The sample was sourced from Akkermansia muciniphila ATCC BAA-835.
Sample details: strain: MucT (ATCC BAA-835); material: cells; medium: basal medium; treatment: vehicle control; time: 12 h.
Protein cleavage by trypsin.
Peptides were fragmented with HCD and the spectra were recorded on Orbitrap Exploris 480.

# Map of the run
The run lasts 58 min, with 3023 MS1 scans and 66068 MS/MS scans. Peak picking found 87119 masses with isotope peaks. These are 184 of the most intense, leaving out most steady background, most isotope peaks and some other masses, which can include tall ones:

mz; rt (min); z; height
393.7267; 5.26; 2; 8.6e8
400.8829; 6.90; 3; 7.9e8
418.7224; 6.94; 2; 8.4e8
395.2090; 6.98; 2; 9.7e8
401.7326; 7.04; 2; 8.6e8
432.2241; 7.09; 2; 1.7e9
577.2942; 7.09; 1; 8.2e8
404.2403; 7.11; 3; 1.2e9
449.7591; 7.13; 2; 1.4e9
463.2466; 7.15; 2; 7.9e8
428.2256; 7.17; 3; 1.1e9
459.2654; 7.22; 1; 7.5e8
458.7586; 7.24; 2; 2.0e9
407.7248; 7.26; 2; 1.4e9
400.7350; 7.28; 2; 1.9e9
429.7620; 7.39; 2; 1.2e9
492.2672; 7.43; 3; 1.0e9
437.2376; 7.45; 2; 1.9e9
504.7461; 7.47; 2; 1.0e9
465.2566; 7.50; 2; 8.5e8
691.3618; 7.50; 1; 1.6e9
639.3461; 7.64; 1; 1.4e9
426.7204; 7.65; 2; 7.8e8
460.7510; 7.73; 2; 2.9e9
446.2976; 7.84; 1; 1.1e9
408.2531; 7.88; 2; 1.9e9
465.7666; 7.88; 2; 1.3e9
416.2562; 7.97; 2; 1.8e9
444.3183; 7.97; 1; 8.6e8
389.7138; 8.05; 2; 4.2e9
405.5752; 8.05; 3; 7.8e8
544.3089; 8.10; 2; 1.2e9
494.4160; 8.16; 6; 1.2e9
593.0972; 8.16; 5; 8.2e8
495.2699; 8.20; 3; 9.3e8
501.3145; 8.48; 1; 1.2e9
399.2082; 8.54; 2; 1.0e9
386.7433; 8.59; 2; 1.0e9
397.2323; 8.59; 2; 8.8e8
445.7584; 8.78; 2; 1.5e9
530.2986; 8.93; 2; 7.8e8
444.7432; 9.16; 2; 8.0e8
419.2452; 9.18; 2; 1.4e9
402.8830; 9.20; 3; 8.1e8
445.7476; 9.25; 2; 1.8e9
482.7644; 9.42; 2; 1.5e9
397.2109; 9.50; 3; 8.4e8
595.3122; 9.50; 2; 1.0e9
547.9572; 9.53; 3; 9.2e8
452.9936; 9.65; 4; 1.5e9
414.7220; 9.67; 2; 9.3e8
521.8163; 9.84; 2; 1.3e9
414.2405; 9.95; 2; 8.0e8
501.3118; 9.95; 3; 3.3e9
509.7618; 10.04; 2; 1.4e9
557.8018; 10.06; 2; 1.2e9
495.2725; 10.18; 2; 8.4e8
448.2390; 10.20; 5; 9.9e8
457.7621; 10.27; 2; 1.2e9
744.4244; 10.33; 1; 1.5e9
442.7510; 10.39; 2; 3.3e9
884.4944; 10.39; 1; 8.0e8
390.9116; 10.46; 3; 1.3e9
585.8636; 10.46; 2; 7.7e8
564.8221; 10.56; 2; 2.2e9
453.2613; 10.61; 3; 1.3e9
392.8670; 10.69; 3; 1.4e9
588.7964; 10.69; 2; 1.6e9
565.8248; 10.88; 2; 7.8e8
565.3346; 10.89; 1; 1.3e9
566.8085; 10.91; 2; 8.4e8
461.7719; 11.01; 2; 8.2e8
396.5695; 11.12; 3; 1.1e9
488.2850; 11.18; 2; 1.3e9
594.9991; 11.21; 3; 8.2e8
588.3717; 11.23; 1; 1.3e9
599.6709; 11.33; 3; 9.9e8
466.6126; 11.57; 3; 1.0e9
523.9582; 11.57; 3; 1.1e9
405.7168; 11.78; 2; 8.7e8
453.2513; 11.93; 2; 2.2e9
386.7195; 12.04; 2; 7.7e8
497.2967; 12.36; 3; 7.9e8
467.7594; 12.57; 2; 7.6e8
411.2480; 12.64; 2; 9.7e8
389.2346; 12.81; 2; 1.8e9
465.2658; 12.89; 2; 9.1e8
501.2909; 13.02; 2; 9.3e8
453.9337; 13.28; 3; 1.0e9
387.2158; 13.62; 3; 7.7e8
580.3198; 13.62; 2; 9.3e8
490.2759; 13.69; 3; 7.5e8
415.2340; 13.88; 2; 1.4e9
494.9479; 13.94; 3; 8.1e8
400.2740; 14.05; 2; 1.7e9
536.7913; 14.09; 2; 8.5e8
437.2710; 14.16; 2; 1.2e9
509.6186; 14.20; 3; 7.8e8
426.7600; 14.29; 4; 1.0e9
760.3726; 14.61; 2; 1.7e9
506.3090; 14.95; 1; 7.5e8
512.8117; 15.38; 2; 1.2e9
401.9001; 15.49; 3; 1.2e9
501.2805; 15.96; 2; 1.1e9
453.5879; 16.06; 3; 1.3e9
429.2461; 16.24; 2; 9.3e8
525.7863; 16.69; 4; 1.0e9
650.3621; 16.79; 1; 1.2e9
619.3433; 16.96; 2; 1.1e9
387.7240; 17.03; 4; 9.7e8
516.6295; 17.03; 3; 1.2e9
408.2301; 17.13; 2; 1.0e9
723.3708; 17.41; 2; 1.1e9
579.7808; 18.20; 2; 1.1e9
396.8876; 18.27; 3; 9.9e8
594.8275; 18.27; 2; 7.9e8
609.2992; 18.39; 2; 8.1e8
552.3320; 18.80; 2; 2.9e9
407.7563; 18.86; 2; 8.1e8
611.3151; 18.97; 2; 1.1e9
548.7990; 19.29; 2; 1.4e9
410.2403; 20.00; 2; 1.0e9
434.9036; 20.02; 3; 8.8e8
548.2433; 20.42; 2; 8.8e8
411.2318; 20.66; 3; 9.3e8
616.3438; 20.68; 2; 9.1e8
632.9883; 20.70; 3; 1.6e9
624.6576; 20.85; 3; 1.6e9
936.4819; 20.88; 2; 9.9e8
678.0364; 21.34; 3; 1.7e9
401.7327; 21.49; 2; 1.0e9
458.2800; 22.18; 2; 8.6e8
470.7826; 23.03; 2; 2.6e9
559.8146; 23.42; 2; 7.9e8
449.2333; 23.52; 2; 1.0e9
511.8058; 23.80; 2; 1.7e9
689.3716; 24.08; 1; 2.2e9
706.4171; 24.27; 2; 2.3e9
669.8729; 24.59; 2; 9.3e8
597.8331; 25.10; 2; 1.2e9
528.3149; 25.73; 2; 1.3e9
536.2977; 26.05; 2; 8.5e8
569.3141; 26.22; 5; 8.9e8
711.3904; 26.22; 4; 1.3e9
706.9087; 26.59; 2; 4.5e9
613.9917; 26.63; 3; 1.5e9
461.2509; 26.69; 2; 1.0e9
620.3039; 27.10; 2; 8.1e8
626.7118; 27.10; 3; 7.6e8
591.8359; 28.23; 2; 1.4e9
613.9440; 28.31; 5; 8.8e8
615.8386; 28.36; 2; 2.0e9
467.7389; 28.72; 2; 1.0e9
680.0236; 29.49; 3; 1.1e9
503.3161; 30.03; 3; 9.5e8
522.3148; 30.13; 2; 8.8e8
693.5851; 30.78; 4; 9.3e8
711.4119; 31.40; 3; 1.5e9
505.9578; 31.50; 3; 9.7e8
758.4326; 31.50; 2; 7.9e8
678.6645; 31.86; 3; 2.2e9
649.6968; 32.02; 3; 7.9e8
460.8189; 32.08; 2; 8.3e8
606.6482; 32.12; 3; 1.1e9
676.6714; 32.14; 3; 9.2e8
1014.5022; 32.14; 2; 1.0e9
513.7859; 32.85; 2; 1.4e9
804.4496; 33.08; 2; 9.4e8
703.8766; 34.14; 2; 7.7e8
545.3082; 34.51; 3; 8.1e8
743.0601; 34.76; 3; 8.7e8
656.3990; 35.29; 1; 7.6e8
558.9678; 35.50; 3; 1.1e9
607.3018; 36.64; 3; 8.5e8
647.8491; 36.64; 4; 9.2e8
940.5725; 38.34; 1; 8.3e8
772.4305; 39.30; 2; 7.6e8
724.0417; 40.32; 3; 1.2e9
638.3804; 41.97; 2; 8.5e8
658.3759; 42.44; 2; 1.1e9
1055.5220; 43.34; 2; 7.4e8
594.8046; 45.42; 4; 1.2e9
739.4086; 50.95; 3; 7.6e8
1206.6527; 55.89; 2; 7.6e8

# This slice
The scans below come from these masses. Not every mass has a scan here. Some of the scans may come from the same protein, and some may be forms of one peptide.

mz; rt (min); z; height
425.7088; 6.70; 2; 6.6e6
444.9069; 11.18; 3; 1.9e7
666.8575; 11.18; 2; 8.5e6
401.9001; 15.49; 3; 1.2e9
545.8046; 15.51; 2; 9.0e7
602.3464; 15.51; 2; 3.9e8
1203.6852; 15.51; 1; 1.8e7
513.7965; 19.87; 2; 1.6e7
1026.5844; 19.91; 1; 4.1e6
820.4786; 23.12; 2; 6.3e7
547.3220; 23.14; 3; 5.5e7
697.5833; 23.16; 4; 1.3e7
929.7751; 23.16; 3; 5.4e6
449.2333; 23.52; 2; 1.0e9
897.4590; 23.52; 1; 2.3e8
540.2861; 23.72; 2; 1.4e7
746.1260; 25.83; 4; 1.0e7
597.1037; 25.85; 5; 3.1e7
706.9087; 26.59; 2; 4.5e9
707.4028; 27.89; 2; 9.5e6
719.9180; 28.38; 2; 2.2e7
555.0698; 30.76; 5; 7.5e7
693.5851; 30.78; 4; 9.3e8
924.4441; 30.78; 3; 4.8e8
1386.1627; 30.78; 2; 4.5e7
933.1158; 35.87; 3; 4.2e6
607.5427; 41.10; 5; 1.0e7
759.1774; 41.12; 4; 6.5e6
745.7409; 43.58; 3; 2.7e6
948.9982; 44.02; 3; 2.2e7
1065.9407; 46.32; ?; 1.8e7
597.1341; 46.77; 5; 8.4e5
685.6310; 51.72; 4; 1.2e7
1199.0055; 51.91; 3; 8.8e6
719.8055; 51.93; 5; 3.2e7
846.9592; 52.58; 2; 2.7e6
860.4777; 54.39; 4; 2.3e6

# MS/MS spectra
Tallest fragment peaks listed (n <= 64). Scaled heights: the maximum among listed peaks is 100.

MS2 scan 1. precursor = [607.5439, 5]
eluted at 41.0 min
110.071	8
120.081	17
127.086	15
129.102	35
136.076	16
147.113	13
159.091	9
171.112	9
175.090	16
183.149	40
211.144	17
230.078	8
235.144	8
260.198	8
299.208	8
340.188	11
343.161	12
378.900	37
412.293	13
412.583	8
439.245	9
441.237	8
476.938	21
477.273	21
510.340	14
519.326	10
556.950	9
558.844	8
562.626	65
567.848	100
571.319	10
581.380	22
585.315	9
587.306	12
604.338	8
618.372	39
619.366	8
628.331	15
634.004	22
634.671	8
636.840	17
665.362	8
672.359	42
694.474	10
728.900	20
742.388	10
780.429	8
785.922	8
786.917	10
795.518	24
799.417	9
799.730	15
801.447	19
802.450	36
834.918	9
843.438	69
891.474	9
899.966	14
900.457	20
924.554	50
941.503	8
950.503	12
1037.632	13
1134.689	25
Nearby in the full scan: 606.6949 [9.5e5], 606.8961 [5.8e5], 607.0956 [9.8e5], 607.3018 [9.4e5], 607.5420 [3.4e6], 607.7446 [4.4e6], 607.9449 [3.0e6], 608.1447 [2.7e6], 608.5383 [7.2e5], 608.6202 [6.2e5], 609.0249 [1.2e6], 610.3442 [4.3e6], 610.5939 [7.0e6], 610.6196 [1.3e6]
Assigned peaks: imm(H) 110.071, y1-H2O 129.102, y1 147.113, internal VA 171.112, a2 175.090, internal PI-CO 183.149, internal PI 211.144, internal ND 230.078, y2 260.198, internal PIE 340.188, internal IND 343.161, y10+++ 378.900, y11+++ 412.583, internal TPIE 441.237, y4 510.340, y9++ 519.326, y10-H2O++ 558.844, b15+++ 562.626, y10++ 567.848, y5 581.380, b10++ 587.306, y11++ 618.372, b11-NH3++ 628.331, b17+++ 634.004, b11++ 636.840, b12++ 672.359, b13++ 728.900, b14++ 785.922, y7 795.518, b15-NH3++ 834.918, b15++ 843.438, b16-NH3++ 891.474, y8 924.554, b17-H2O++ 941.503, b17++ 950.503, y9 1037.632, y10 1134.689
Top candidate: AMSKEERNKVVAINDLTPIETIAHLLK
Confidence: 99%
Other candidates: nothing close
Protein: Glyceraldehyde-3-phosphate dehydrogenase (Amuc_1417, B2UKW7)

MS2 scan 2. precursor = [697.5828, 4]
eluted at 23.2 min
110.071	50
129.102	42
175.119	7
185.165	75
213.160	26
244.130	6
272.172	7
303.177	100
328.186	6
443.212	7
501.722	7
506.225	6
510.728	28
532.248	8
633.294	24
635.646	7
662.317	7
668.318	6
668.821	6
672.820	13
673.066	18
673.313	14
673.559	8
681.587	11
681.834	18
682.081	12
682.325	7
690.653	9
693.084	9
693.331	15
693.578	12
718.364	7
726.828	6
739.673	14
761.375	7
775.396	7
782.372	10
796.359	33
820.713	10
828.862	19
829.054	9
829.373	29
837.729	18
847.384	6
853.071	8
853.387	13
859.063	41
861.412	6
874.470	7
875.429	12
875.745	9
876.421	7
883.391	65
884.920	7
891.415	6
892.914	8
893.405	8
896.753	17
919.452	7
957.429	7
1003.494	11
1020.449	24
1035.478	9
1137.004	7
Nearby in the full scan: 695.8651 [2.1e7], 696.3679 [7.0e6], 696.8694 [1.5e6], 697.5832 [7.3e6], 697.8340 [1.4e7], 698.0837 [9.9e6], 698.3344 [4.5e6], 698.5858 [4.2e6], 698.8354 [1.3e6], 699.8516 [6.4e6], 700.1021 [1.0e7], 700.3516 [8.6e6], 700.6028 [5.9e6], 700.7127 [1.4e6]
Assigned peaks: imm(H) 110.071, y1 175.119, a2 185.165, b2 213.160, internal DK 244.130, y2 303.177, b3 328.186, b4 443.212, y8-H2O++ 501.722, internal DDKF 506.225, y8++ 510.728, y4 532.248, y5 633.294, b17+++ 635.646, y23++++ 672.820, y23++++ iso1 673.066, y23++++ iso2 673.313, y23++++ iso3 673.559, precursor-CH4SO++++ 681.587, precursor-CH4SO++++ iso1 681.834, precursor-CH4SO++++ iso2 682.081, y18+++ 690.653, precursor-H2O++++ 693.084, precursor-NH3++++ 693.331, precursor-NH3++++ iso1 693.578, y12++ 726.828, y19+++ 739.673, b7 775.396, y20+++ 782.372, y6 796.359, y21+++ 820.713, y14++ 828.862, b22+++ 829.054, y22+++ 859.063, b8 874.470, b16-H2O++ 875.429, y7 883.391, y15++ 892.914, y23+++ 896.753, y16++ 957.429, y8 1020.449, y18++ 1035.478
Top candidate: VLDDKFGVEKGM(ox)MSTIHSYTNDQR
Confidence: 85%
Other candidates: VLDDKFGVEKGMM(ox)STIHSYTNDQR, probability 10%
Protein: Glyceraldehyde-3-phosphate dehydrogenase (Amuc_1417, B2UKW7)

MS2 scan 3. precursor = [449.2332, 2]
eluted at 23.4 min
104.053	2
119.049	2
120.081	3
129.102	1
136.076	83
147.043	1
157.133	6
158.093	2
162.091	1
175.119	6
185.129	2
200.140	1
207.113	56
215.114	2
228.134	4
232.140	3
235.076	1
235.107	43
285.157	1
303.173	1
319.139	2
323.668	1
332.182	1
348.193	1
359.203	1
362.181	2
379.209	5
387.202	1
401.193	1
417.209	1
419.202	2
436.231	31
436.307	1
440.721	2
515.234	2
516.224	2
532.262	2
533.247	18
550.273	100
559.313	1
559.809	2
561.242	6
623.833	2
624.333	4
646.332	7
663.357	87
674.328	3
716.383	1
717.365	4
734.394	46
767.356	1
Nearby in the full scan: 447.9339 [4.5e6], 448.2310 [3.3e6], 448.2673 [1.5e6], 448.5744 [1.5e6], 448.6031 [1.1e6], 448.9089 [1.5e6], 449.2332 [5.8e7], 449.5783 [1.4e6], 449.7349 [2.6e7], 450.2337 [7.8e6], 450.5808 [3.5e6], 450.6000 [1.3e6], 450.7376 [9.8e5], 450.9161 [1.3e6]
Assigned peaks: imm(F) 120.081, imm(Y) 136.076, internal AI-CO 157.133, y1-NH3 158.093, y1 175.119, internal AI 185.129, internal IN-CO 200.140, a2 207.113, y2-NH3 215.114, internal IN 228.134, y2 232.140, b2 235.107, internal ING 285.157, internal NGF 319.139, y6-NH3++ 323.668, y6++ 332.182, b3 348.193, y3-NH3 362.181, y3 379.209, y4-NH3 419.202, y4 436.231, precursor-NH3++ 440.721, y5-NH3 533.247, y5 550.273, y6-NH3 646.332, y6 663.357, y7-NH3 717.365, y7 734.394
Top candidate: YAINGFGR
Confidence: 99%
Other candidates: nothing close
Protein: Glyceraldehyde-3-phosphate dehydrogenase (Amuc_1417, B2UKW7)

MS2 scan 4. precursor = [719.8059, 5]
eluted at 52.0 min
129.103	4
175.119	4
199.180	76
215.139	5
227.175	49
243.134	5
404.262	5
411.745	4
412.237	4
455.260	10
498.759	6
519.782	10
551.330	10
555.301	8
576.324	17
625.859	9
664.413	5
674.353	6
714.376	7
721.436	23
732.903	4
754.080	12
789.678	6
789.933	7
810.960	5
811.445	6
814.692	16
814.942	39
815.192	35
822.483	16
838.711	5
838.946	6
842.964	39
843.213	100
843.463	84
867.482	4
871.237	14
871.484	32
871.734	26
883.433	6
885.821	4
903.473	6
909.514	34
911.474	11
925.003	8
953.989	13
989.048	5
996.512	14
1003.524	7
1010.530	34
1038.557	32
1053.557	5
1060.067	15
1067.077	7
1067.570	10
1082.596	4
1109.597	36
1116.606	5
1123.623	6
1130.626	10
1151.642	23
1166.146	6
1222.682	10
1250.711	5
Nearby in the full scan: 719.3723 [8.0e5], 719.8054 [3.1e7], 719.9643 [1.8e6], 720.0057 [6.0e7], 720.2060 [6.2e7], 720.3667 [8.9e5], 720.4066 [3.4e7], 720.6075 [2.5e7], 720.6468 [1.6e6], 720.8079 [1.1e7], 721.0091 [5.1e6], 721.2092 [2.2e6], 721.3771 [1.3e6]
Assigned peaks: y1 175.119, a2 199.180, b2 227.175, y3 404.262, y7++ 411.745, internal PWK 412.237, y8++ 455.260, y9++ 519.782, y4 551.330, y10++ 576.324, y11++ 625.859, y5 664.413, y6 721.436, y13++ 732.903, y20+++ 754.080, y7 822.483, y24+++ 885.821, y8 909.514, y17++ 925.003, y18++ 989.048, y9 1038.557, y20++ 1130.626, y10 1151.642, b11 1222.682, y11 1250.711
Top candidate: ILITVERDPANLPWKDLGVDVVLESTGLFTKR
Confidence: 99%
Other candidates: nothing close
Protein: Glyceraldehyde-3-phosphate dehydrogenase (Amuc_1417, B2UKW7)

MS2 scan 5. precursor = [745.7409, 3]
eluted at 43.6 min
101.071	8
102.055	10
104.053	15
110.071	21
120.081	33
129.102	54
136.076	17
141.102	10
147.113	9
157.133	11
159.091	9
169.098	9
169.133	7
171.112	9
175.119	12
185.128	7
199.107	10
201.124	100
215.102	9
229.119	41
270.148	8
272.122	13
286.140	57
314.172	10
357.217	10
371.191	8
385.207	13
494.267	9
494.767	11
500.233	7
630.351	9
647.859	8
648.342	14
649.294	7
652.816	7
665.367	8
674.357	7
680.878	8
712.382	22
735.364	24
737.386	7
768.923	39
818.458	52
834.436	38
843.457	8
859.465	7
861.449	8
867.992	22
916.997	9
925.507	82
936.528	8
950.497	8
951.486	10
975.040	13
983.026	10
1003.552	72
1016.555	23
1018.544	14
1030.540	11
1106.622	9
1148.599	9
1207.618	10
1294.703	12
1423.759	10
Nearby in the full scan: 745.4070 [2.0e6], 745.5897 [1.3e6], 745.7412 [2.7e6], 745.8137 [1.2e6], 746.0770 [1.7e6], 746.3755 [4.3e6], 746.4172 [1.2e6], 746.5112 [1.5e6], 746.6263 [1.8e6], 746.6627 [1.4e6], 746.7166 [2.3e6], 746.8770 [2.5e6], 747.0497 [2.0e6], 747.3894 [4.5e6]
Assigned peaks: imm(E) 102.055, imm(F) 120.081, y1-H2O 129.102, y1 147.113, internal LG 171.112, a2 201.124, internal VD 215.102, b2 229.119, b3 286.140, internal VDV 314.172, a4 357.217, internal GVDV 371.191, b4 385.207, b5 500.233, y12++ 647.859, y13++ 712.382, y14++ 768.923, y15++ 818.458, y16++ 867.992, y17-NH3++ 916.997, y17++ 925.507, y8 936.528, y18++ 975.040, y19++ 1003.552, y12 1294.703, y13 1423.759
Top candidate: DLGVDVVLESTGLFTKRDAAK as its M+1 isotope
Confidence: 99%
Other candidates: nothing close
Protein: Glyceraldehyde-3-phosphate dehydrogenase (Amuc_1417, B2UKW7)

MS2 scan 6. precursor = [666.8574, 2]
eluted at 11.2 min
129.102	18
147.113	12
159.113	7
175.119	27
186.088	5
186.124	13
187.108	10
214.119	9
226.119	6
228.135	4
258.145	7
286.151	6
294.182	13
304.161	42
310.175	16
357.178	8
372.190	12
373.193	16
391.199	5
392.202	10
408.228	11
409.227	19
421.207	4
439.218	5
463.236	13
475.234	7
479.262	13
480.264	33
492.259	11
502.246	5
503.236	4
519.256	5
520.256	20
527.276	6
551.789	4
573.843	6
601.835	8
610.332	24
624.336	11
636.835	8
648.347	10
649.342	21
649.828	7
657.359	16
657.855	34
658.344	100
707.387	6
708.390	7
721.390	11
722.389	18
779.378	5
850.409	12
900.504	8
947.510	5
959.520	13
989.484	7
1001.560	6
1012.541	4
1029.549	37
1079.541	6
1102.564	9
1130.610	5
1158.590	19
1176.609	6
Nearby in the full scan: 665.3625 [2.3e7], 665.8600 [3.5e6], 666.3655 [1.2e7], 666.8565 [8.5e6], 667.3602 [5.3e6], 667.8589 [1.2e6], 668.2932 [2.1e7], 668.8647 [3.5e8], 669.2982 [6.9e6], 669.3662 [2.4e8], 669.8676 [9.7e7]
Assigned peaks: y1 175.119, a2 186.124, b2 214.119, internal KE 258.145, y2-H2O 286.151, y2 304.161, b3-NH3 310.175, y9-NH3++ 551.789, precursor-H2O++ 657.855, precursor-NH3++ 658.344, y6 779.378, y7 850.409, b8 900.504, y8-NH3 989.484, a9 1001.560, b9 1029.549, y9-NH3 1102.564, b10 1158.590
Top candidate: NVLRAMSKEER
Confidence: 99%
Other candidates: nothing close
Protein: Glyceraldehyde-3-phosphate dehydrogenase (Amuc_1417, B2UKW7)
Probable second peptide in the scan: ERVPQPPPGPEK [z=2] - y1 147.113, b5 610.332, y6 624.336, b6 707.387, y7 721.390

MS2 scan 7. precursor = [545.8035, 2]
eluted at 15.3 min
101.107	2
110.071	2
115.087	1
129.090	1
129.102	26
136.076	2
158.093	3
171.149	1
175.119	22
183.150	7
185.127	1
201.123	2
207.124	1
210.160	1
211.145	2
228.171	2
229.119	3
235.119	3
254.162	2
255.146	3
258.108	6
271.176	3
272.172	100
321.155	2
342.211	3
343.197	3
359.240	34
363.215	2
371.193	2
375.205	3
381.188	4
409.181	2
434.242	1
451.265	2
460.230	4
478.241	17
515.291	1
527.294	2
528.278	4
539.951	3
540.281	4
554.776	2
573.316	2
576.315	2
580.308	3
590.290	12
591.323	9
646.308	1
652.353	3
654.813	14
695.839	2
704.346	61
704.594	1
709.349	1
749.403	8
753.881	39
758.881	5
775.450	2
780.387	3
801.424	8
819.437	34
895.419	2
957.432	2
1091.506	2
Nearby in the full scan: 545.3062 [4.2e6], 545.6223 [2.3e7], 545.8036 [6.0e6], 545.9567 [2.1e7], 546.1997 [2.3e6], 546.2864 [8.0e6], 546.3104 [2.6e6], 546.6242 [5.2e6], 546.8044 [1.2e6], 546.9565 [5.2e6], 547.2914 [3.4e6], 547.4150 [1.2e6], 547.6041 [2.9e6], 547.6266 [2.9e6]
Assigned peaks: imm(K) 101.107, imm(H) 110.071, y1-NH3 158.093, y1 175.119, a2 201.123, b2 229.119, y2-H2O 254.162, y2-NH3 255.146, y2 272.172, internal PHK 363.215, y6++ 375.205, internal HKD 381.188, internal PHKD 478.241, y4 515.291, b5 576.315, y5 652.353, y6 749.403, b7-H2O 801.424, b7 819.437
Top candidate: LDLPHKDPR
Confidence: 99%
Other candidates: nothing close
Protein: Glyceraldehyde-3-phosphate dehydrogenase (Amuc_1417, B2UKW7)

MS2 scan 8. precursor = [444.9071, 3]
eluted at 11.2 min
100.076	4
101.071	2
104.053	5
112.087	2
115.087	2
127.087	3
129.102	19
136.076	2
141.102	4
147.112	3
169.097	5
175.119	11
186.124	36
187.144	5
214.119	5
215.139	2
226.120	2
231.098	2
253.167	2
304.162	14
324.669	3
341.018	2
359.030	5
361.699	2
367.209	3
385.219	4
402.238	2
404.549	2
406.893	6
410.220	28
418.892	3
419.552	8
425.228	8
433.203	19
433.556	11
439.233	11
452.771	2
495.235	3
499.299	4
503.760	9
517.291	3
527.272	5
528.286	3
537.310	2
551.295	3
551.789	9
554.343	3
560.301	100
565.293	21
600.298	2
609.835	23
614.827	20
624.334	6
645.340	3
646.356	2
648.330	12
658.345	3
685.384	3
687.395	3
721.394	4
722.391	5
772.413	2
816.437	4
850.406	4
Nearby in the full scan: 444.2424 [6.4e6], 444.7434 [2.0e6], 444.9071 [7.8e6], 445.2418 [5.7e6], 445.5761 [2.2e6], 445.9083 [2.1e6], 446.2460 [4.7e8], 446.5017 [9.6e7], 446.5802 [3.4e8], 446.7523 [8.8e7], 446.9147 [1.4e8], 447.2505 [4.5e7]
Same neutral mass as scan 6, at another charge and at about the same time. Recurring here: scan 6's b2, y1, y2 and y7.
Assigned peaks: imm(M) 104.053, imm(R-NH3) 112.087, y1 175.119, a2 186.124, b2 214.119, y2 304.162, y5++ 324.669, y10+++ 406.893, y3 433.203, precursor-NH3+++ 439.233, y8++ 503.760, b5-NH3 537.310, y9-H2O++ 551.295, y9-NH3++ 551.789, b5 554.343, y9++ 560.301, y10++ 609.835, y5 648.330, b6 685.384, b7 772.413, y7 850.406
Top candidate: NVLRAMSKEER
Confidence: 99%
Other candidates: nothing close
Protein: Glyceraldehyde-3-phosphate dehydrogenase (Amuc_1417, B2UKW7)

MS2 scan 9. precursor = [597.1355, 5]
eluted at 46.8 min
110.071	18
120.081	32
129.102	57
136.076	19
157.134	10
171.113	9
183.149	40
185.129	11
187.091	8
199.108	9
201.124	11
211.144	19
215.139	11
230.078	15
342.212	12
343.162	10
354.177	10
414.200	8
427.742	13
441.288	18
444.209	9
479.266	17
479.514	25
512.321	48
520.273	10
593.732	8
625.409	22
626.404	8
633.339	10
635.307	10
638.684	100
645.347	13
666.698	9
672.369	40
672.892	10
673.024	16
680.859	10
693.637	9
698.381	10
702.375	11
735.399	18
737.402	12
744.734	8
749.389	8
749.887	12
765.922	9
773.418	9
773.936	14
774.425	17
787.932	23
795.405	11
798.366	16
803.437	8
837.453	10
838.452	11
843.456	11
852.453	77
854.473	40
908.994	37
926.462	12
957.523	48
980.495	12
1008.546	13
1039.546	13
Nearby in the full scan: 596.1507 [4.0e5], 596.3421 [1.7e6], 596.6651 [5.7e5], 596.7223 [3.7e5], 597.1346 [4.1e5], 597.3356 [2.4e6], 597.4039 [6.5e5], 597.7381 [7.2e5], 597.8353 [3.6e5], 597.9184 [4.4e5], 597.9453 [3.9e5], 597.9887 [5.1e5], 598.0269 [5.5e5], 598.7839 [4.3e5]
Assigned peaks: imm(H) 110.071, y1-H2O 129.102, imm(Y) 136.076, internal AI-CO 157.134, internal VA 171.113, internal PI-CO 183.149, internal AI 185.129, internal TP 199.108, internal PI 211.144, internal LT 215.139, internal ND 230.078, b3 342.212, internal IND 343.162, internal AIND 414.200, b8++ 427.742, b4 441.288, internal NDLT 444.209, b5 512.321, y5 520.273, precursor-NH3^5 593.732, b6 625.409, y6 635.307, y17+++ 638.684, y11++ 645.347, y18+++ 672.369, y12++ 680.859, y13++ 737.402, y14++ 787.932, y7 798.366, b8-NH3 837.453, b8-NH3 iso1 838.452, y15-H2O++ 843.456, y15++ 852.453, b8 854.473, y16++ 908.994, y8 926.462, y17++ 957.523, y9 1039.546
Top candidate: NKVVAINDLTPIETIAHLLKYDSTQGK
Confidence: 99%
Other candidates: nothing close
Protein: Glyceraldehyde-3-phosphate dehydrogenase (Amuc_1417, B2UKW7)

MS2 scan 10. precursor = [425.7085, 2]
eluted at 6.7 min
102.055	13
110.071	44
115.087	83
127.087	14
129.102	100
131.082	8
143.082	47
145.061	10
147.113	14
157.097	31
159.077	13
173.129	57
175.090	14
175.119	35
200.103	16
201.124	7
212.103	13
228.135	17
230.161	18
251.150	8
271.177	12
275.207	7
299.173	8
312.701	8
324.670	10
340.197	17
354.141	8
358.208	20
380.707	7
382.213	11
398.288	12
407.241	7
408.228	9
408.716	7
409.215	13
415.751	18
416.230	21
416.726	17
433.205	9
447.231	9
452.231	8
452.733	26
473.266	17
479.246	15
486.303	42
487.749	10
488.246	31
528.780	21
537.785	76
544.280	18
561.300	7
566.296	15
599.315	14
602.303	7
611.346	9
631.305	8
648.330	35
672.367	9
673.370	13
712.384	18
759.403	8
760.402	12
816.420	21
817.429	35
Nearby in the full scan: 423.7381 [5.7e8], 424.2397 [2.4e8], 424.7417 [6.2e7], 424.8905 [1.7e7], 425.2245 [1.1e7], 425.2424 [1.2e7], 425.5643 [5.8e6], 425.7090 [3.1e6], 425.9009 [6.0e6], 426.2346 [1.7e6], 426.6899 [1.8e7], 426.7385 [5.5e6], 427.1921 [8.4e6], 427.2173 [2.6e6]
Compared with scan 8, this peptide measures about 482.30 Da lighter. Shared peaks include that scan's y1, y3, y5 and y5++.
Assigned peaks: imm(E) 102.055, a2 175.090, y1 175.119, y5++ 324.670, y3 433.205, y4 561.300, y5-NH3 631.305, y5 648.330
Top candidate: AMSKEER
Confidence: 90%
Other candidates: nothing close
Protein: Glyceraldehyde-3-phosphate dehydrogenase (Amuc_1417, B2UKW7)
Probable second peptide in the scan: AAGVASGSGEPNKK [z=3] - b2 143.082, y1 147.113, b3 200.103, y2 275.207, b4 299.173, y4 486.303, y6 672.367, y7 759.403, y8 816.420

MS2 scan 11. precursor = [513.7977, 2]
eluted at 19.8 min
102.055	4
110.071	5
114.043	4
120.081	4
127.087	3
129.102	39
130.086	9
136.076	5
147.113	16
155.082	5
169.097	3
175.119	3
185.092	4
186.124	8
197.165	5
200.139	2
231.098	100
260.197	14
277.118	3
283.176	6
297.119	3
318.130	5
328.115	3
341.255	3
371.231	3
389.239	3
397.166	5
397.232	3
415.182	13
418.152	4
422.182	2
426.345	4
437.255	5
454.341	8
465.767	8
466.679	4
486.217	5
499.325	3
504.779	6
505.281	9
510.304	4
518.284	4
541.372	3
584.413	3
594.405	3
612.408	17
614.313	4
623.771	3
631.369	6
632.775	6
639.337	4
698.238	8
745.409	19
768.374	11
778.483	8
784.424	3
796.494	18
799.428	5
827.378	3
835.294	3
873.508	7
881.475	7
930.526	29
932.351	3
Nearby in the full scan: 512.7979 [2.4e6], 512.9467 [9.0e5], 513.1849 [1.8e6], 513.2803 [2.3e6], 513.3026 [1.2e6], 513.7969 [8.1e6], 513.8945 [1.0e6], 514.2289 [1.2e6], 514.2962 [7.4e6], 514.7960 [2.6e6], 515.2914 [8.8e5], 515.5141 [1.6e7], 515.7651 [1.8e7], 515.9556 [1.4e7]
Assigned peaks: y2 231.098, y3 318.130, b3 341.255, y4 415.182, a4 426.345, b4 454.341, y5 486.217, precursor-NH3++ 505.281, b5 541.372, a6 584.413, b6 612.408, b8-H2O 778.483, b8 796.494, y8 799.428
Top candidate: KVLISAPSPD
Confidence: 99%
Other candidates: nothing close
Protein: Glyceraldehyde-3-phosphate dehydrogenase (Amuc_1417, B2UKW7)

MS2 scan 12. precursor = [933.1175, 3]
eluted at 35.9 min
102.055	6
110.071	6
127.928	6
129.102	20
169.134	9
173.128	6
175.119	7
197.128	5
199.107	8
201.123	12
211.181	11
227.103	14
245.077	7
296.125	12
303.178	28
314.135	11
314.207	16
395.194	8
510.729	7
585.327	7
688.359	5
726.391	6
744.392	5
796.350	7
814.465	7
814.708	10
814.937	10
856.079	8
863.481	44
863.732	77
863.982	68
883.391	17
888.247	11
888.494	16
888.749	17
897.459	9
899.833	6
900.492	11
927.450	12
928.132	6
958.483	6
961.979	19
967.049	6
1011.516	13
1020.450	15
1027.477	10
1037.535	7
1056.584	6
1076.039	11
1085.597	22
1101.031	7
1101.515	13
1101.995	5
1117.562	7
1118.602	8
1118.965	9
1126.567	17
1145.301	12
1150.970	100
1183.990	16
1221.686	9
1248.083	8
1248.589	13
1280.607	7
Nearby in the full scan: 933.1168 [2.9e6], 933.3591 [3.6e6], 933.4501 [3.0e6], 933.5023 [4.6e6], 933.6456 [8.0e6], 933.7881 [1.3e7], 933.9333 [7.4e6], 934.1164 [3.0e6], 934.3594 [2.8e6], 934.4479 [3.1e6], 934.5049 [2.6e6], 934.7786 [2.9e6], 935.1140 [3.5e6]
Assigned peaks: imm(E) 102.055, imm(H) 110.071, y1 175.119, a2 211.181, y2 303.178, y8++ 510.729, b6 744.392, y7 883.391, b8 900.492, b9-H2O 1011.516, y8 1020.450, y18++ 1027.477, b22++ 1248.083, b22++ iso1 1248.589
Top candidate: (+26)-VLDDKFGVEKGMMSTIHSYTNDQR
Confidence: 35%
Other candidates: nothing close
Protein: Glyceraldehyde-3-phosphate dehydrogenase (Amuc_1417, B2UKW7), if the peptide is right

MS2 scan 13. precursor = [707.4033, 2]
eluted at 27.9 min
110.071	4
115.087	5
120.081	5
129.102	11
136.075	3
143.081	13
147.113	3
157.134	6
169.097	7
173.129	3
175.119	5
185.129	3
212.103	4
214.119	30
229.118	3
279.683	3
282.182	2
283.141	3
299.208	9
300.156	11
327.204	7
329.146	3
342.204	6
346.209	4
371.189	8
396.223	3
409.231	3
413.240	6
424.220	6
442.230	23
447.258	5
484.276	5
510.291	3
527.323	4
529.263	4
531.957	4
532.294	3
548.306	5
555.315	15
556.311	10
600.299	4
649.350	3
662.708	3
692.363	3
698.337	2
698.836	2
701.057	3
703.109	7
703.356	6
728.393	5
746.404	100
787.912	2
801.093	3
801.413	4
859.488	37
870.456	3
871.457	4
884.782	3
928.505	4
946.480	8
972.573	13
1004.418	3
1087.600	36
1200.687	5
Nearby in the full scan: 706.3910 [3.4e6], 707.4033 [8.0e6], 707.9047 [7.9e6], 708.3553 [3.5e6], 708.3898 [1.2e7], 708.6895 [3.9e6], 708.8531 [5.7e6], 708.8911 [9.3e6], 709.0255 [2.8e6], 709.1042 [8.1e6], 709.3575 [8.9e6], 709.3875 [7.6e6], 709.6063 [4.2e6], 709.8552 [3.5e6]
Assigned peaks: a2 115.087, y1-H2O 129.102, b2 143.081, y1 147.113, internal AI-CO 157.134, internal AI 185.129, b3 214.119, internal IN(deam) 229.118, a4 299.208, internal AIN(deam) 300.156, b4 327.204, internal IN(deam)I 342.204, y4 346.209, internal AIN(deam)I 413.240, b5-H2O 424.220, b5 442.230, y5 447.258, a6 527.323, internal PTTTGA 529.263, y6 548.306, b6 555.315, y7 649.350, y8-H2O 728.393, y8 746.404, y9 859.488, y10 972.573, y11 1087.600, y12 1200.687
Top candidate: AAAIN(deam)IIPTTTGAAK
Confidence: 99%
Other candidates: nothing close
Protein: Glyceraldehyde-3-phosphate dehydrogenase (Amuc_1417, B2UKW7)

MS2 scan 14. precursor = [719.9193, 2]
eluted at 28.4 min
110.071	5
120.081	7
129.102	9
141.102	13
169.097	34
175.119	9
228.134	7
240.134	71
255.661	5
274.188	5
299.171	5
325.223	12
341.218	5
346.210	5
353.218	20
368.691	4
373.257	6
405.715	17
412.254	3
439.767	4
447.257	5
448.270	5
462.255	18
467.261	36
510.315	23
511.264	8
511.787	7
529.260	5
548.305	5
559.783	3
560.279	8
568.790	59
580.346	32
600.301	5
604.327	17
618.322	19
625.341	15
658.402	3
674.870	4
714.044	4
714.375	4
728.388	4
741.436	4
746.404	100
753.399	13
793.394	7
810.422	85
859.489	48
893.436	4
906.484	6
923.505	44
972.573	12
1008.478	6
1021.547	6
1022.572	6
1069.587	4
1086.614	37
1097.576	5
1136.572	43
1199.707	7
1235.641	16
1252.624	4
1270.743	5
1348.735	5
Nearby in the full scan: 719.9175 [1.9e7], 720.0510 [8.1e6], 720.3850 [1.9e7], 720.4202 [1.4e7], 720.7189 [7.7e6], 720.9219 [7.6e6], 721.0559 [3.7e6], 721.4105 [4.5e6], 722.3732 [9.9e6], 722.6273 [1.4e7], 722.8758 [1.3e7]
Compared with scan 13, this peptide measures about 25.03 Da heavier. The peaks in common include scan 13's y4, y5, y6, y8, y9 and y10. Shifted by that mass: that scan's b5 to 467.261, b6 to 580.346.
Assigned peaks: y1-H2O 129.102, a2 141.102, b2 169.097, internal IN 228.134, b3 240.134, internal AIN 299.171, a4 325.223, internal INI 341.218, y4 346.210, b4 353.218, internal AINI 412.254, y5 447.257, b5 467.261, internal PTTTGA 529.260, y6 548.305, b6 580.346, y8-H2O 728.388, y8 746.404, y9 859.489, y10 972.573, y11-NH3 1069.587, y11 1086.614, y12 1199.707, y13 1270.743
Top candidate: (+26)-AAAINIIPTTTGAAK
Confidence: 90%
Other candidates: nothing close
Protein: Glyceraldehyde-3-phosphate dehydrogenase (Amuc_1417, B2UKW7)

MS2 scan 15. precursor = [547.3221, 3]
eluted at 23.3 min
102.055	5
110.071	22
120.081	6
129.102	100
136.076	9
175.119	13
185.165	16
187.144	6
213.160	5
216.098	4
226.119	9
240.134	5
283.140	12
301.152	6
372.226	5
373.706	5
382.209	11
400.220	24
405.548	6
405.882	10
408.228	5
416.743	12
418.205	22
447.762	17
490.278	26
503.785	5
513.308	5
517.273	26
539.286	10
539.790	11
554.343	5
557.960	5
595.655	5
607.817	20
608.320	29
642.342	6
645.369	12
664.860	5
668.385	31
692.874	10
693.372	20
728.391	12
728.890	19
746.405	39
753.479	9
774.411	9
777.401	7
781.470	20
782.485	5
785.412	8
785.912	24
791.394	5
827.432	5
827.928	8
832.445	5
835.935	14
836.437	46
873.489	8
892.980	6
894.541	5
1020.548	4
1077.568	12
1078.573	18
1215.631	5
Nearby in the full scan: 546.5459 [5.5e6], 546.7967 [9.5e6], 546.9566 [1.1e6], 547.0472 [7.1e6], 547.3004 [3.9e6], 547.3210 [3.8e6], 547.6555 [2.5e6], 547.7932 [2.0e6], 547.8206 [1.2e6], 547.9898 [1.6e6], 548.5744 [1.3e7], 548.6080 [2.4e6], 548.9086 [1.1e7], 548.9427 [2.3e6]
Against scan 14, the neutral mass is about 201.12 Da heavier. Recurring here: that scan's y8. Shifted by that mass: that scan's b4 to 554.343 (b6 here), b5 to 668.385 (b7 here), b6 to 781.470 (b8 here).
Assigned peaks: y1-H2O 129.102, y8++ 373.706, b6 554.343, b7 668.385, y8-H2O 728.391, y8 746.405, a8 753.479, b8 781.470
Top candidate: ARAAAINIIPTTTGAAK
Confidence: 90%
Other candidates: nothing close
Protein: Glyceraldehyde-3-phosphate dehydrogenase (Amuc_1417, B2UKW7)
Probable second peptide in the scan: GDKVITNAGLHGFVEKVNER [z=4] - y1 175.119, b3 301.152, b4 400.220, y3 418.205, y4 517.273, y5 645.369, y6 774.411, y8 1020.548, y9 1077.568

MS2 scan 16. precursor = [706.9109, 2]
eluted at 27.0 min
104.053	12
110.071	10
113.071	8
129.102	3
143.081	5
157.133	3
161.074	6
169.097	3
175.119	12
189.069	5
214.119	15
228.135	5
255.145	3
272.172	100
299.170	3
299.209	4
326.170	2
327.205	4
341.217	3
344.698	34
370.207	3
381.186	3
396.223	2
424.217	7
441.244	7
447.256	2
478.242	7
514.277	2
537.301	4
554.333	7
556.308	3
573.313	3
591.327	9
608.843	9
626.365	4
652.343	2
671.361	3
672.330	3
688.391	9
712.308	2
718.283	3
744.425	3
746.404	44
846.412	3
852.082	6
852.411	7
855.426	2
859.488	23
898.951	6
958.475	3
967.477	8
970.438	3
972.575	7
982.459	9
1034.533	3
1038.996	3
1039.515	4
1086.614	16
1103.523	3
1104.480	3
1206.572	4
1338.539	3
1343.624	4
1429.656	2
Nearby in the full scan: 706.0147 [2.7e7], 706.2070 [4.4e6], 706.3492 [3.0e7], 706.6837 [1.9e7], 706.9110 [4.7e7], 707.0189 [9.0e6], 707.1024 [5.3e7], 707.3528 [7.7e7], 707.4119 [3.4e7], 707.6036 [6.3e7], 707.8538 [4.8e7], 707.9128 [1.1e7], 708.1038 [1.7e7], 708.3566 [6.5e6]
Against scan 13, this peptide measures about 0.98 Da lighter. Shared peaks include that scan's b2, b3, b4, y5, y8, y9 and y10. Moved by the same mass: that scan's b5 to 441.244, b6 to 554.333, y11 to 1086.614.
Assigned peaks: y1-H2O 129.102, b2 143.081, b3 214.119, internal AIN 299.170, a4 299.209, b4 327.205, internal INI 341.217, internal AAIN 370.207, b5-NH3 424.217, b5 441.244, y5 447.256, b6-NH3 537.301, b6 554.333, y8 746.404, y9 859.488, y10 972.575, y11 1086.614
Top candidate: AAAINIIPTTTGAAK
Confidence: 99%
Other candidates: nothing close
Protein: Glyceraldehyde-3-phosphate dehydrogenase (Amuc_1417, B2UKW7)

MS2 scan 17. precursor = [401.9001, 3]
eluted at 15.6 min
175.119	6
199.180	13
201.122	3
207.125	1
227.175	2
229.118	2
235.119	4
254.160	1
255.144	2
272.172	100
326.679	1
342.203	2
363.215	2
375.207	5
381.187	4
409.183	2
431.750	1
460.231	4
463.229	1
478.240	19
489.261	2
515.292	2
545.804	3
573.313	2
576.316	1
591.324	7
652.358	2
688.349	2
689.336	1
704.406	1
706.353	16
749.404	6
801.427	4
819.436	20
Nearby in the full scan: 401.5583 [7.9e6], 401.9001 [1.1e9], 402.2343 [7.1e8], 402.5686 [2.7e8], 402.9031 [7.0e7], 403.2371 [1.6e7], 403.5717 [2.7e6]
Relative to scan 7, the neutral mass is about 113.09 Da heavier. The two peak together, so the shorter may have broken off the longer in the ion source. Recurring here: that scan's y1, y2, y4, y5, y6 and y6++. Moved by the same mass: that scan's b2 to 342.203 (b3 here).
Assigned peaks: y1 175.119, a2 199.180, internal LD-CO 201.122, internal PH-CO 207.125, b2 227.175, internal LD 229.118, internal PH 235.119, y2-H2O 254.160, y2-NH3 255.144, y2 272.172, y5++ 326.679, b3 342.203, internal PHK 363.215, y6++ 375.207, internal HKD 381.187, y7++ 431.750, internal DLPH 463.229, internal PHKD 478.240, y8++ 489.261, y4 515.292, y9++ 545.804, y5 652.358, y6 749.404
Top candidate: ILDLPHKDPR
Confidence: 99%
Other candidates: nothing close
Protein: Glyceraldehyde-3-phosphate dehydrogenase (Amuc_1417, B2UKW7)

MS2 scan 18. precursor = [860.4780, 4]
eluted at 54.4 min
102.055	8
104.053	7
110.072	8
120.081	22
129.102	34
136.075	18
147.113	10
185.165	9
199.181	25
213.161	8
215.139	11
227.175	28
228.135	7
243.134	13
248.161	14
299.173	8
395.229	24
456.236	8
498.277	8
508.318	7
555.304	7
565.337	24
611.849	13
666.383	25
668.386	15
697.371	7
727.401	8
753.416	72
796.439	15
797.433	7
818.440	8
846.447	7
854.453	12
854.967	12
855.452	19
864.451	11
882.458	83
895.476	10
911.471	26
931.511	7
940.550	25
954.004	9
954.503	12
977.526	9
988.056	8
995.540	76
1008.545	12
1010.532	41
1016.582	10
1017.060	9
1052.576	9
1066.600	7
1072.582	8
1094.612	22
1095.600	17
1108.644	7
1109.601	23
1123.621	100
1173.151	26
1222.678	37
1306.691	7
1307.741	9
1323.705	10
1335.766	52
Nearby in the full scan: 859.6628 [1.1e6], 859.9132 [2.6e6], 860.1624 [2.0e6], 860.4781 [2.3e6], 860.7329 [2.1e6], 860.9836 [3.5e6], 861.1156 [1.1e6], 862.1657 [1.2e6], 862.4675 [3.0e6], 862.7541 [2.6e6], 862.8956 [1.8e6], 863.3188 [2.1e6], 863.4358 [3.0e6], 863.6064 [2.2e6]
Against scan 4, this peptide measures about 156.11 Da lighter. The peaks in common include that scan's b2 and b11. Moved by the same mass: that scan's y4 to 395.229 (y3 here), y6 to 565.337 (y5 here), y7 to 666.383 (y6 here), y8 to 753.416 (y7 here), y9 to 882.458 (y8 here).
Assigned peaks: imm(E) 102.055, imm(F) 120.081, y1-H2O 129.102, y1 147.113, internal VL-CO 185.165, a2 199.181, internal VL 213.161, internal IT 215.139, b2 227.175, internal NL 228.135, internal LE 243.134, y2 248.161, internal ANL 299.173, y3 395.229, y9++ 498.277, y4 508.318, y5 565.337, b11++ 611.849, y6 666.383, b12++ 668.386, internal PWKDLG 697.371, y7 753.416, y8-H2O 864.451, y8 882.458, b16++ 931.511, b8 940.550, y9-H2O 977.526, b17++ 988.056, y9 995.540, y19++ 1052.576, y10 1094.612, b10 1108.644, b20++ 1123.621, b21++ 1173.151, b11 1222.678, b12 1335.766
Top candidate: ILITVERDPANLPWKDLGVDVVLESTGLFTK
Confidence: 99%
Other candidates: nothing close
Protein: Glyceraldehyde-3-phosphate dehydrogenase (Amuc_1417, B2UKW7)

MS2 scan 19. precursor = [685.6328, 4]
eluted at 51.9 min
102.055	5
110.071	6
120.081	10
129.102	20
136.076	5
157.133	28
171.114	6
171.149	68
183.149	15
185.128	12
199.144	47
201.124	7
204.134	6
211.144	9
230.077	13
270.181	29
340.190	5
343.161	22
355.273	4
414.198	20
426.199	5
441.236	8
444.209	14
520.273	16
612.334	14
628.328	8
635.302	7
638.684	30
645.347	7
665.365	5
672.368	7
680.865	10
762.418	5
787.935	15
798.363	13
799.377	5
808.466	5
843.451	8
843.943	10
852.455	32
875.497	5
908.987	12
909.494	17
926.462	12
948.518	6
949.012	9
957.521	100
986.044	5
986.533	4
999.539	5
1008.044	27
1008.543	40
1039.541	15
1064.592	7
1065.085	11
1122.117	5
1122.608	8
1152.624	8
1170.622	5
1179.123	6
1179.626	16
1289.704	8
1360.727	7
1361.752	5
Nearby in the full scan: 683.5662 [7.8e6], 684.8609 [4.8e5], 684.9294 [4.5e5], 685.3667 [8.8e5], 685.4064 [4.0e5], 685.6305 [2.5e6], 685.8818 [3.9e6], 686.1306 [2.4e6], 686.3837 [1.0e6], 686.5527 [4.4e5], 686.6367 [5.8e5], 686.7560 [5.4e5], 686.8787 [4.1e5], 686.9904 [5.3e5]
Compared with scan 9, this peptide measures about 242.14 Da lighter. Shared peaks include scan 9's y11++, y12++, y14++, y15++, y16++, y17++, y17+++ and y18+++. Moved by the same mass: that scan's b4 to 199.144 (b2 here), b5 to 270.181 (b3 here), b8 to 612.334 (b6 here).
Assigned peaks: imm(E) 102.055, imm(H) 110.071, y1-H2O 129.102, imm(Y) 136.076, internal AI-CO 157.133, internal VA 171.114, a2 171.149, internal PI-CO 183.149, internal AI 185.128, b2 199.144, y2 204.134, internal PI 211.144, internal ND 230.077, b3 270.181, internal PIE 340.190, internal IND 343.161, internal LLK 355.273, internal AIND 414.198, internal TPIE 441.236, internal NDLT 444.209, y5 520.273, b6 612.334, y6 635.302, y17+++ 638.684, y11++ 645.347, y18+++ 672.368, y12++ 680.865, y14++ 787.935, y7 798.363, b8-H2O 808.466, y15-H2O++ 843.451, y15-NH3++ 843.943, y15++ 852.455, y16++ 908.987, y16++ iso1 909.494, y8 926.462, y17-H2O++ 948.518, y17-NH3++ 949.012, y17++ 957.521, y18-NH3++ 999.539, y18++ 1008.044, y18++ iso1 1008.543, y9 1039.541, y19++ 1064.592, y19++ iso1 1065.085, y10 1152.624, y21-NH3++ 1170.622, y21++ 1179.123, y21++ iso1 1179.626, y12 1360.727, b13-H2O 1361.752
Top candidate: VVAINDLTPIETIAHLLKYDSTQGK
Confidence: 99%
Other candidates: nothing close
Protein: Glyceraldehyde-3-phosphate dehydrogenase (Amuc_1417, B2UKW7)

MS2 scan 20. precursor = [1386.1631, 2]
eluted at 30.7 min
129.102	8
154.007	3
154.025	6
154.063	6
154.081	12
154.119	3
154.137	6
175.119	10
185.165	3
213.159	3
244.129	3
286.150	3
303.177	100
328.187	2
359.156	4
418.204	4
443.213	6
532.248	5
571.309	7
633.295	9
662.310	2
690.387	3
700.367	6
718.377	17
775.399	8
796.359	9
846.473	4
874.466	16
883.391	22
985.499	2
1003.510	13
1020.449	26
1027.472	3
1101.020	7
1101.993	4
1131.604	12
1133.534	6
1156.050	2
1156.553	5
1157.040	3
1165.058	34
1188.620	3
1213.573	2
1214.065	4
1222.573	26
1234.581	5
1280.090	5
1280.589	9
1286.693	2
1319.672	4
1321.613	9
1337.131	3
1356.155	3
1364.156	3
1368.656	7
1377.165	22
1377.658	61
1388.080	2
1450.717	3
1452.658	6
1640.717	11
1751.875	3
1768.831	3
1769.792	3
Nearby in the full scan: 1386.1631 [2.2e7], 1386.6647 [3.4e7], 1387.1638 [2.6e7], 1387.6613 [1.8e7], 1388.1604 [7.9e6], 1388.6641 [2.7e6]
Against scan 2, this peptide measures about 15.99 Da lighter. Recurring here: scan 2's b8, y1, y2, y4, y5, y6, y7 and y8. Moved by the same mass, divided by the ion's charge: scan 2's y18++ to 1027.472.
Assigned peaks: y1 175.119, a2 185.165, b2 213.159, internal DK 244.129, y2-NH3 286.150, y2 303.177, b3 328.187, internal DDK 359.156, y3 418.204, b4 443.213, y4 532.248, b5 571.309, y5 633.295, a6 690.387, b6-H2O 700.367, b6 718.377, b7 775.399, y6 796.359, a8 846.473, b8 874.466, y7 883.391, b9-H2O 985.499, b9 1003.510, y8 1020.449, y18++ 1027.472, y19++ 1101.020, b10 1131.604, y9 1133.534, y20-H2O++ 1156.050, y20-NH3++ 1156.553, y20++ 1165.058, b11 1188.620, y21-H2O++ 1213.573, y21-NH3++ 1214.065, y21++ 1222.573, y10 1234.581, y22++ 1280.090, y22++ iso1 1280.589, b12 1319.672, y11 1321.613, precursor-H2O++ 1377.165, precursor-NH3++ 1377.658, b13 1450.717, y12 1452.658, y14 1640.717, b16 1751.875
Top candidate: VLDDKFGVEKGMMSTIHSYTNDQR
Confidence: 99%
Other candidates: nothing close
Protein: Glyceraldehyde-3-phosphate dehydrogenase (Amuc_1417, B2UKW7)

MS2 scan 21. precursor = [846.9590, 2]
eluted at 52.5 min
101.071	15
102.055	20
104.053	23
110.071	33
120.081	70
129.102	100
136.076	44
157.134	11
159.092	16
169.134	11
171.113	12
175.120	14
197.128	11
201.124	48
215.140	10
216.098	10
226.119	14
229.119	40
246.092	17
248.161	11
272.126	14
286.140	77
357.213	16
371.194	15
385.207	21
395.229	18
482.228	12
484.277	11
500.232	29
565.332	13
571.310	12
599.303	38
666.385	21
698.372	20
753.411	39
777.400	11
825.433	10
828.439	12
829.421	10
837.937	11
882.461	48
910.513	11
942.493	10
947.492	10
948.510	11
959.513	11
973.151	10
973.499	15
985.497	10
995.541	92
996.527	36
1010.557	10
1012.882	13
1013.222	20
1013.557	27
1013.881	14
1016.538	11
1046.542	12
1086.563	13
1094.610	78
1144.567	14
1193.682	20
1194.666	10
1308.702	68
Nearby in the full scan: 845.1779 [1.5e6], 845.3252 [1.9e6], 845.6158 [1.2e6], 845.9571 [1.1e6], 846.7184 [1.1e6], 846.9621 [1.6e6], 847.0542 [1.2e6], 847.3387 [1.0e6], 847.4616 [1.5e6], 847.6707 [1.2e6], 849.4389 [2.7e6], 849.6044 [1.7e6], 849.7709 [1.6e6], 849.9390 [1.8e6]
Against scan 18, the neutral mass is about 1745.98 Da lighter. Recurring here: that scan's y2, y3, y5, y6, y7, y8, y9 and y10.
Assigned peaks: imm(E) 102.055, imm(F) 120.081, y1-H2O 129.102, internal LG 171.113, a2 201.124, b2 229.119, y2 248.161, internal GVD 272.126, b3 286.140, a4 357.213, internal GVDV 371.194, b4 385.207, y3 395.229, b5-H2O 482.228, b5 500.232, y5 565.332, a6 571.310, b6 599.303, y6 666.385, b7 698.372, y7 753.411, precursor-H2O++ 837.937, y8 882.461, y9 995.541, y10 1094.610, y11 1193.682, y12 1308.702
Top candidate: DLGVDVVLESTGLFTK
Confidence: 99%
Other candidates: nothing close
Protein: Glyceraldehyde-3-phosphate dehydrogenase (Amuc_1417, B2UKW7)

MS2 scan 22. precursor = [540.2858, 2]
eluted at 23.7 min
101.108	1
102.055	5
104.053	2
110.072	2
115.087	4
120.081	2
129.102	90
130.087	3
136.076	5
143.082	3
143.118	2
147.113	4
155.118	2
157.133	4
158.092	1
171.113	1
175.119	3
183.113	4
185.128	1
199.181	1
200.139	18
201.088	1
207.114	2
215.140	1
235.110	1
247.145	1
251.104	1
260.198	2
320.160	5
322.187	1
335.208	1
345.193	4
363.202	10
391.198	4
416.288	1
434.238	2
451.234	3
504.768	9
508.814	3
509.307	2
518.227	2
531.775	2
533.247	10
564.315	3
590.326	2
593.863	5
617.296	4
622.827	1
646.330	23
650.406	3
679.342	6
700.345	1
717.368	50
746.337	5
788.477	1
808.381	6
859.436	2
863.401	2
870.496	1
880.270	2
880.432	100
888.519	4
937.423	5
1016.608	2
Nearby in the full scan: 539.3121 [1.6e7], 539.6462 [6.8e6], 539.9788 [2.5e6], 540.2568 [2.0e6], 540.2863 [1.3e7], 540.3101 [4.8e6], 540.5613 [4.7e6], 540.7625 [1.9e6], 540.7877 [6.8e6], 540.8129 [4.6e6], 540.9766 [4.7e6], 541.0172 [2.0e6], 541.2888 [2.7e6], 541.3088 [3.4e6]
Assigned peaks: imm(K) 101.108, imm(F) 120.081, imm(Y) 136.076, internal AI-CO 157.133, y1-NH3 158.092, y1 175.119, b2-NH3 183.113, internal AI 185.128, b2 200.139, internal YA-CO 207.114, internal YA 235.110, a3 335.208, b3-H2O 345.193, b3 363.202, b4 434.238, y9++ 504.768, precursor-NH3++ 531.775, y5 533.247, y6 646.330, y7-NH3 700.345, y7 717.368, y8-NH3 863.401, y8 880.432
Top candidate: AKYAIN(-nh3)GFGR
Confidence: 70%
Other candidates: nothing close
Protein: Glyceraldehyde-3-phosphate dehydrogenase (Amuc_1417, B2UKW7), if the peptide is right

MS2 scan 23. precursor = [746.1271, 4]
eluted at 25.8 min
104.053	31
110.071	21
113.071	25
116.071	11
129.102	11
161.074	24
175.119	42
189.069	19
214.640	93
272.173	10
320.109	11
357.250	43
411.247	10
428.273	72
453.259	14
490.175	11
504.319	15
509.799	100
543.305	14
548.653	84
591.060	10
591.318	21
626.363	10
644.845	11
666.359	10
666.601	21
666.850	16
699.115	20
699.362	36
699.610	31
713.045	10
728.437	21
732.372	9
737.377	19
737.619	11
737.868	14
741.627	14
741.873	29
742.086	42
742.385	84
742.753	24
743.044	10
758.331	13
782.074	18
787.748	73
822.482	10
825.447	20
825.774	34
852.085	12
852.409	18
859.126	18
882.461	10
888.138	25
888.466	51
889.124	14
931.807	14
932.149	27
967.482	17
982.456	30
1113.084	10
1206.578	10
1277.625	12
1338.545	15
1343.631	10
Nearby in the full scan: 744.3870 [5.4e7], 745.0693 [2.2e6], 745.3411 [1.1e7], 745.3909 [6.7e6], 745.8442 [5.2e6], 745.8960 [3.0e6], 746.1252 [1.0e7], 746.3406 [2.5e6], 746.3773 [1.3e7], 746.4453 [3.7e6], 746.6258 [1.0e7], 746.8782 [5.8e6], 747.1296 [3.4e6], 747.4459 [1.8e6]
Assigned peaks: imm(M) 104.053, imm(H) 110.071, a2 161.074, y1 175.119, b2 189.069, y3++ 214.640, b3 320.109, y3-NH3 411.247, y3 428.273, y7++ 453.259, b5-H2O 490.175, y8++ 509.799, y4 543.305, y13+++ 548.653, y23++++ 699.115, y23++++ iso1 699.362, y23++++ iso2 699.610, y17+++ 713.045, precursor-H2O++++ 741.627, precursor-NH3++++ 741.873, b7 758.331, y19+++ 787.748, y13++ 822.482, y20+++ 825.447, y20+++ iso1 825.774, b22+++ 852.085, y21+++ 859.126, y22+++ 888.138, y7-NH3 888.466, y23+++ 931.807, y23+++ iso1 932.149, b17++ 982.456, b22++ 1277.625, b12 1338.545
Top candidate: GMMSTIHSYTNDQRILDLPHKDPRR
Confidence: 99%
Other candidates: nothing close
Protein: Glyceraldehyde-3-phosphate dehydrogenase (Amuc_1417, B2UKW7)

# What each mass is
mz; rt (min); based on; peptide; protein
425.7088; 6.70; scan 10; AMSKEER; Glyceraldehyde-3-phosphate dehydrogenase (B2UKW7)
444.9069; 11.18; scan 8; NVLRAMSKEER; Glyceraldehyde-3-phosphate dehydrogenase (B2UKW7)
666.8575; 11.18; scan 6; NVLRAMSKEER; Glyceraldehyde-3-phosphate dehydrogenase (B2UKW7)
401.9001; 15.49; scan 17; ILDLPHKDPR; Glyceraldehyde-3-phosphate dehydrogenase (B2UKW7)
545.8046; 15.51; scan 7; LDLPHKDPR; Glyceraldehyde-3-phosphate dehydrogenase (B2UKW7)
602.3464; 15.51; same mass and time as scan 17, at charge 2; ILDLPHKDPR; Glyceraldehyde-3-phosphate dehydrogenase (B2UKW7)
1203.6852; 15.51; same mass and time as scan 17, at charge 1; ILDLPHKDPR; Glyceraldehyde-3-phosphate dehydrogenase (B2UKW7)
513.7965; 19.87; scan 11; KVLISAPSPD; Glyceraldehyde-3-phosphate dehydrogenase (B2UKW7)
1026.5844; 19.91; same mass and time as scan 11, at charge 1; KVLISAPSPD; Glyceraldehyde-3-phosphate dehydrogenase (B2UKW7)
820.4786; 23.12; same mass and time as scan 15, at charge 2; ARAAAINIIPTTTGAAK; Glyceraldehyde-3-phosphate dehydrogenase (B2UKW7)
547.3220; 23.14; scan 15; ARAAAINIIPTTTGAAK; Glyceraldehyde-3-phosphate dehydrogenase (B2UKW7)
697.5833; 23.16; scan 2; VLDDKFGVEKGM(ox)MSTIHSYTNDQR (site uncertain); Glyceraldehyde-3-phosphate dehydrogenase (B2UKW7)
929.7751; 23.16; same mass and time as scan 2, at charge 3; VLDDKFGVEKGM(ox)MSTIHSYTNDQR (site uncertain); Glyceraldehyde-3-phosphate dehydrogenase (B2UKW7)
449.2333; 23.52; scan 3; YAINGFGR; Glyceraldehyde-3-phosphate dehydrogenase (B2UKW7)
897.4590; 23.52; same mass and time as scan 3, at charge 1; YAINGFGR; Glyceraldehyde-3-phosphate dehydrogenase (B2UKW7)
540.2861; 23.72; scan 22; AKYAIN(-nh3)GFGR (uncertain); Glyceraldehyde-3-phosphate dehydrogenase (B2UKW7), if the peptide is right
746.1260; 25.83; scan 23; GMMSTIHSYTNDQRILDLPHKDPRR; Glyceraldehyde-3-phosphate dehydrogenase (B2UKW7)
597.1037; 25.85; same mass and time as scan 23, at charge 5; GMMSTIHSYTNDQRILDLPHKDPRR; Glyceraldehyde-3-phosphate dehydrogenase (B2UKW7)
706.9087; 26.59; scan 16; AAAINIIPTTTGAAK; Glyceraldehyde-3-phosphate dehydrogenase (B2UKW7)
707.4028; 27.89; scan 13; AAAIN(deam)IIPTTTGAAK; Glyceraldehyde-3-phosphate dehydrogenase (B2UKW7)
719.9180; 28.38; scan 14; (+26)-AAAINIIPTTTGAAK; Glyceraldehyde-3-phosphate dehydrogenase (B2UKW7)
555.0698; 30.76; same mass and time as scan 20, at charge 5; VLDDKFGVEKGMMSTIHSYTNDQR; Glyceraldehyde-3-phosphate dehydrogenase (B2UKW7)
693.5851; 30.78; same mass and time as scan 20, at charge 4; VLDDKFGVEKGMMSTIHSYTNDQR; Glyceraldehyde-3-phosphate dehydrogenase (B2UKW7)
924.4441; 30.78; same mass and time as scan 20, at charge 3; VLDDKFGVEKGMMSTIHSYTNDQR; Glyceraldehyde-3-phosphate dehydrogenase (B2UKW7)
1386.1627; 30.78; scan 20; VLDDKFGVEKGMMSTIHSYTNDQR; Glyceraldehyde-3-phosphate dehydrogenase (B2UKW7)
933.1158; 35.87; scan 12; (+26)-VLDDKFGVEKGMMSTIHSYTNDQR (only a guess); Glyceraldehyde-3-phosphate dehydrogenase (B2UKW7), if the peptide is right
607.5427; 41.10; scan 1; AMSKEERNKVVAINDLTPIETIAHLLK; Glyceraldehyde-3-phosphate dehydrogenase (B2UKW7)
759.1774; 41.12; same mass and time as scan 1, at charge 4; AMSKEERNKVVAINDLTPIETIAHLLK; Glyceraldehyde-3-phosphate dehydrogenase (B2UKW7)
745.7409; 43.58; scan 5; DLGVDVVLESTGLFTKRDAAK as its M+1 isotope; Glyceraldehyde-3-phosphate dehydrogenase (B2UKW7)
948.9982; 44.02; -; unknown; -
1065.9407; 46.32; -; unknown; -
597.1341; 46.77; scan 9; NKVVAINDLTPIETIAHLLKYDSTQGK; Glyceraldehyde-3-phosphate dehydrogenase (B2UKW7)
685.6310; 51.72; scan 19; VVAINDLTPIETIAHLLKYDSTQGK; Glyceraldehyde-3-phosphate dehydrogenase (B2UKW7)
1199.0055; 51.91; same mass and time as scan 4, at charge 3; ILITVERDPANLPWKDLGVDVVLESTGLFTKR; Glyceraldehyde-3-phosphate dehydrogenase (B2UKW7)
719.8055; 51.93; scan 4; ILITVERDPANLPWKDLGVDVVLESTGLFTKR; Glyceraldehyde-3-phosphate dehydrogenase (B2UKW7)
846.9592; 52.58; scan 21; DLGVDVVLESTGLFTK; Glyceraldehyde-3-phosphate dehydrogenase (B2UKW7)
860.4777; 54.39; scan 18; ILITVERDPANLPWKDLGVDVVLESTGLFTK; Glyceraldehyde-3-phosphate dehydrogenase (B2UKW7)

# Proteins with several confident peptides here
- Scans 1, 2, 3, 4, 5, 6, 7, 8, 9, 10, 11, 13, 14, 15, 16, 17, 18, 19, 20, 21 and 23: 17 peptides of Glyceraldehyde-3-phosphate dehydrogenase (Amuc_1417, B2UKW7). These scans cover residues 4-11, 15-52, 71-106, 115-124 and 162-213 of its 341 residues. Scans 12 and 22 may belong here too.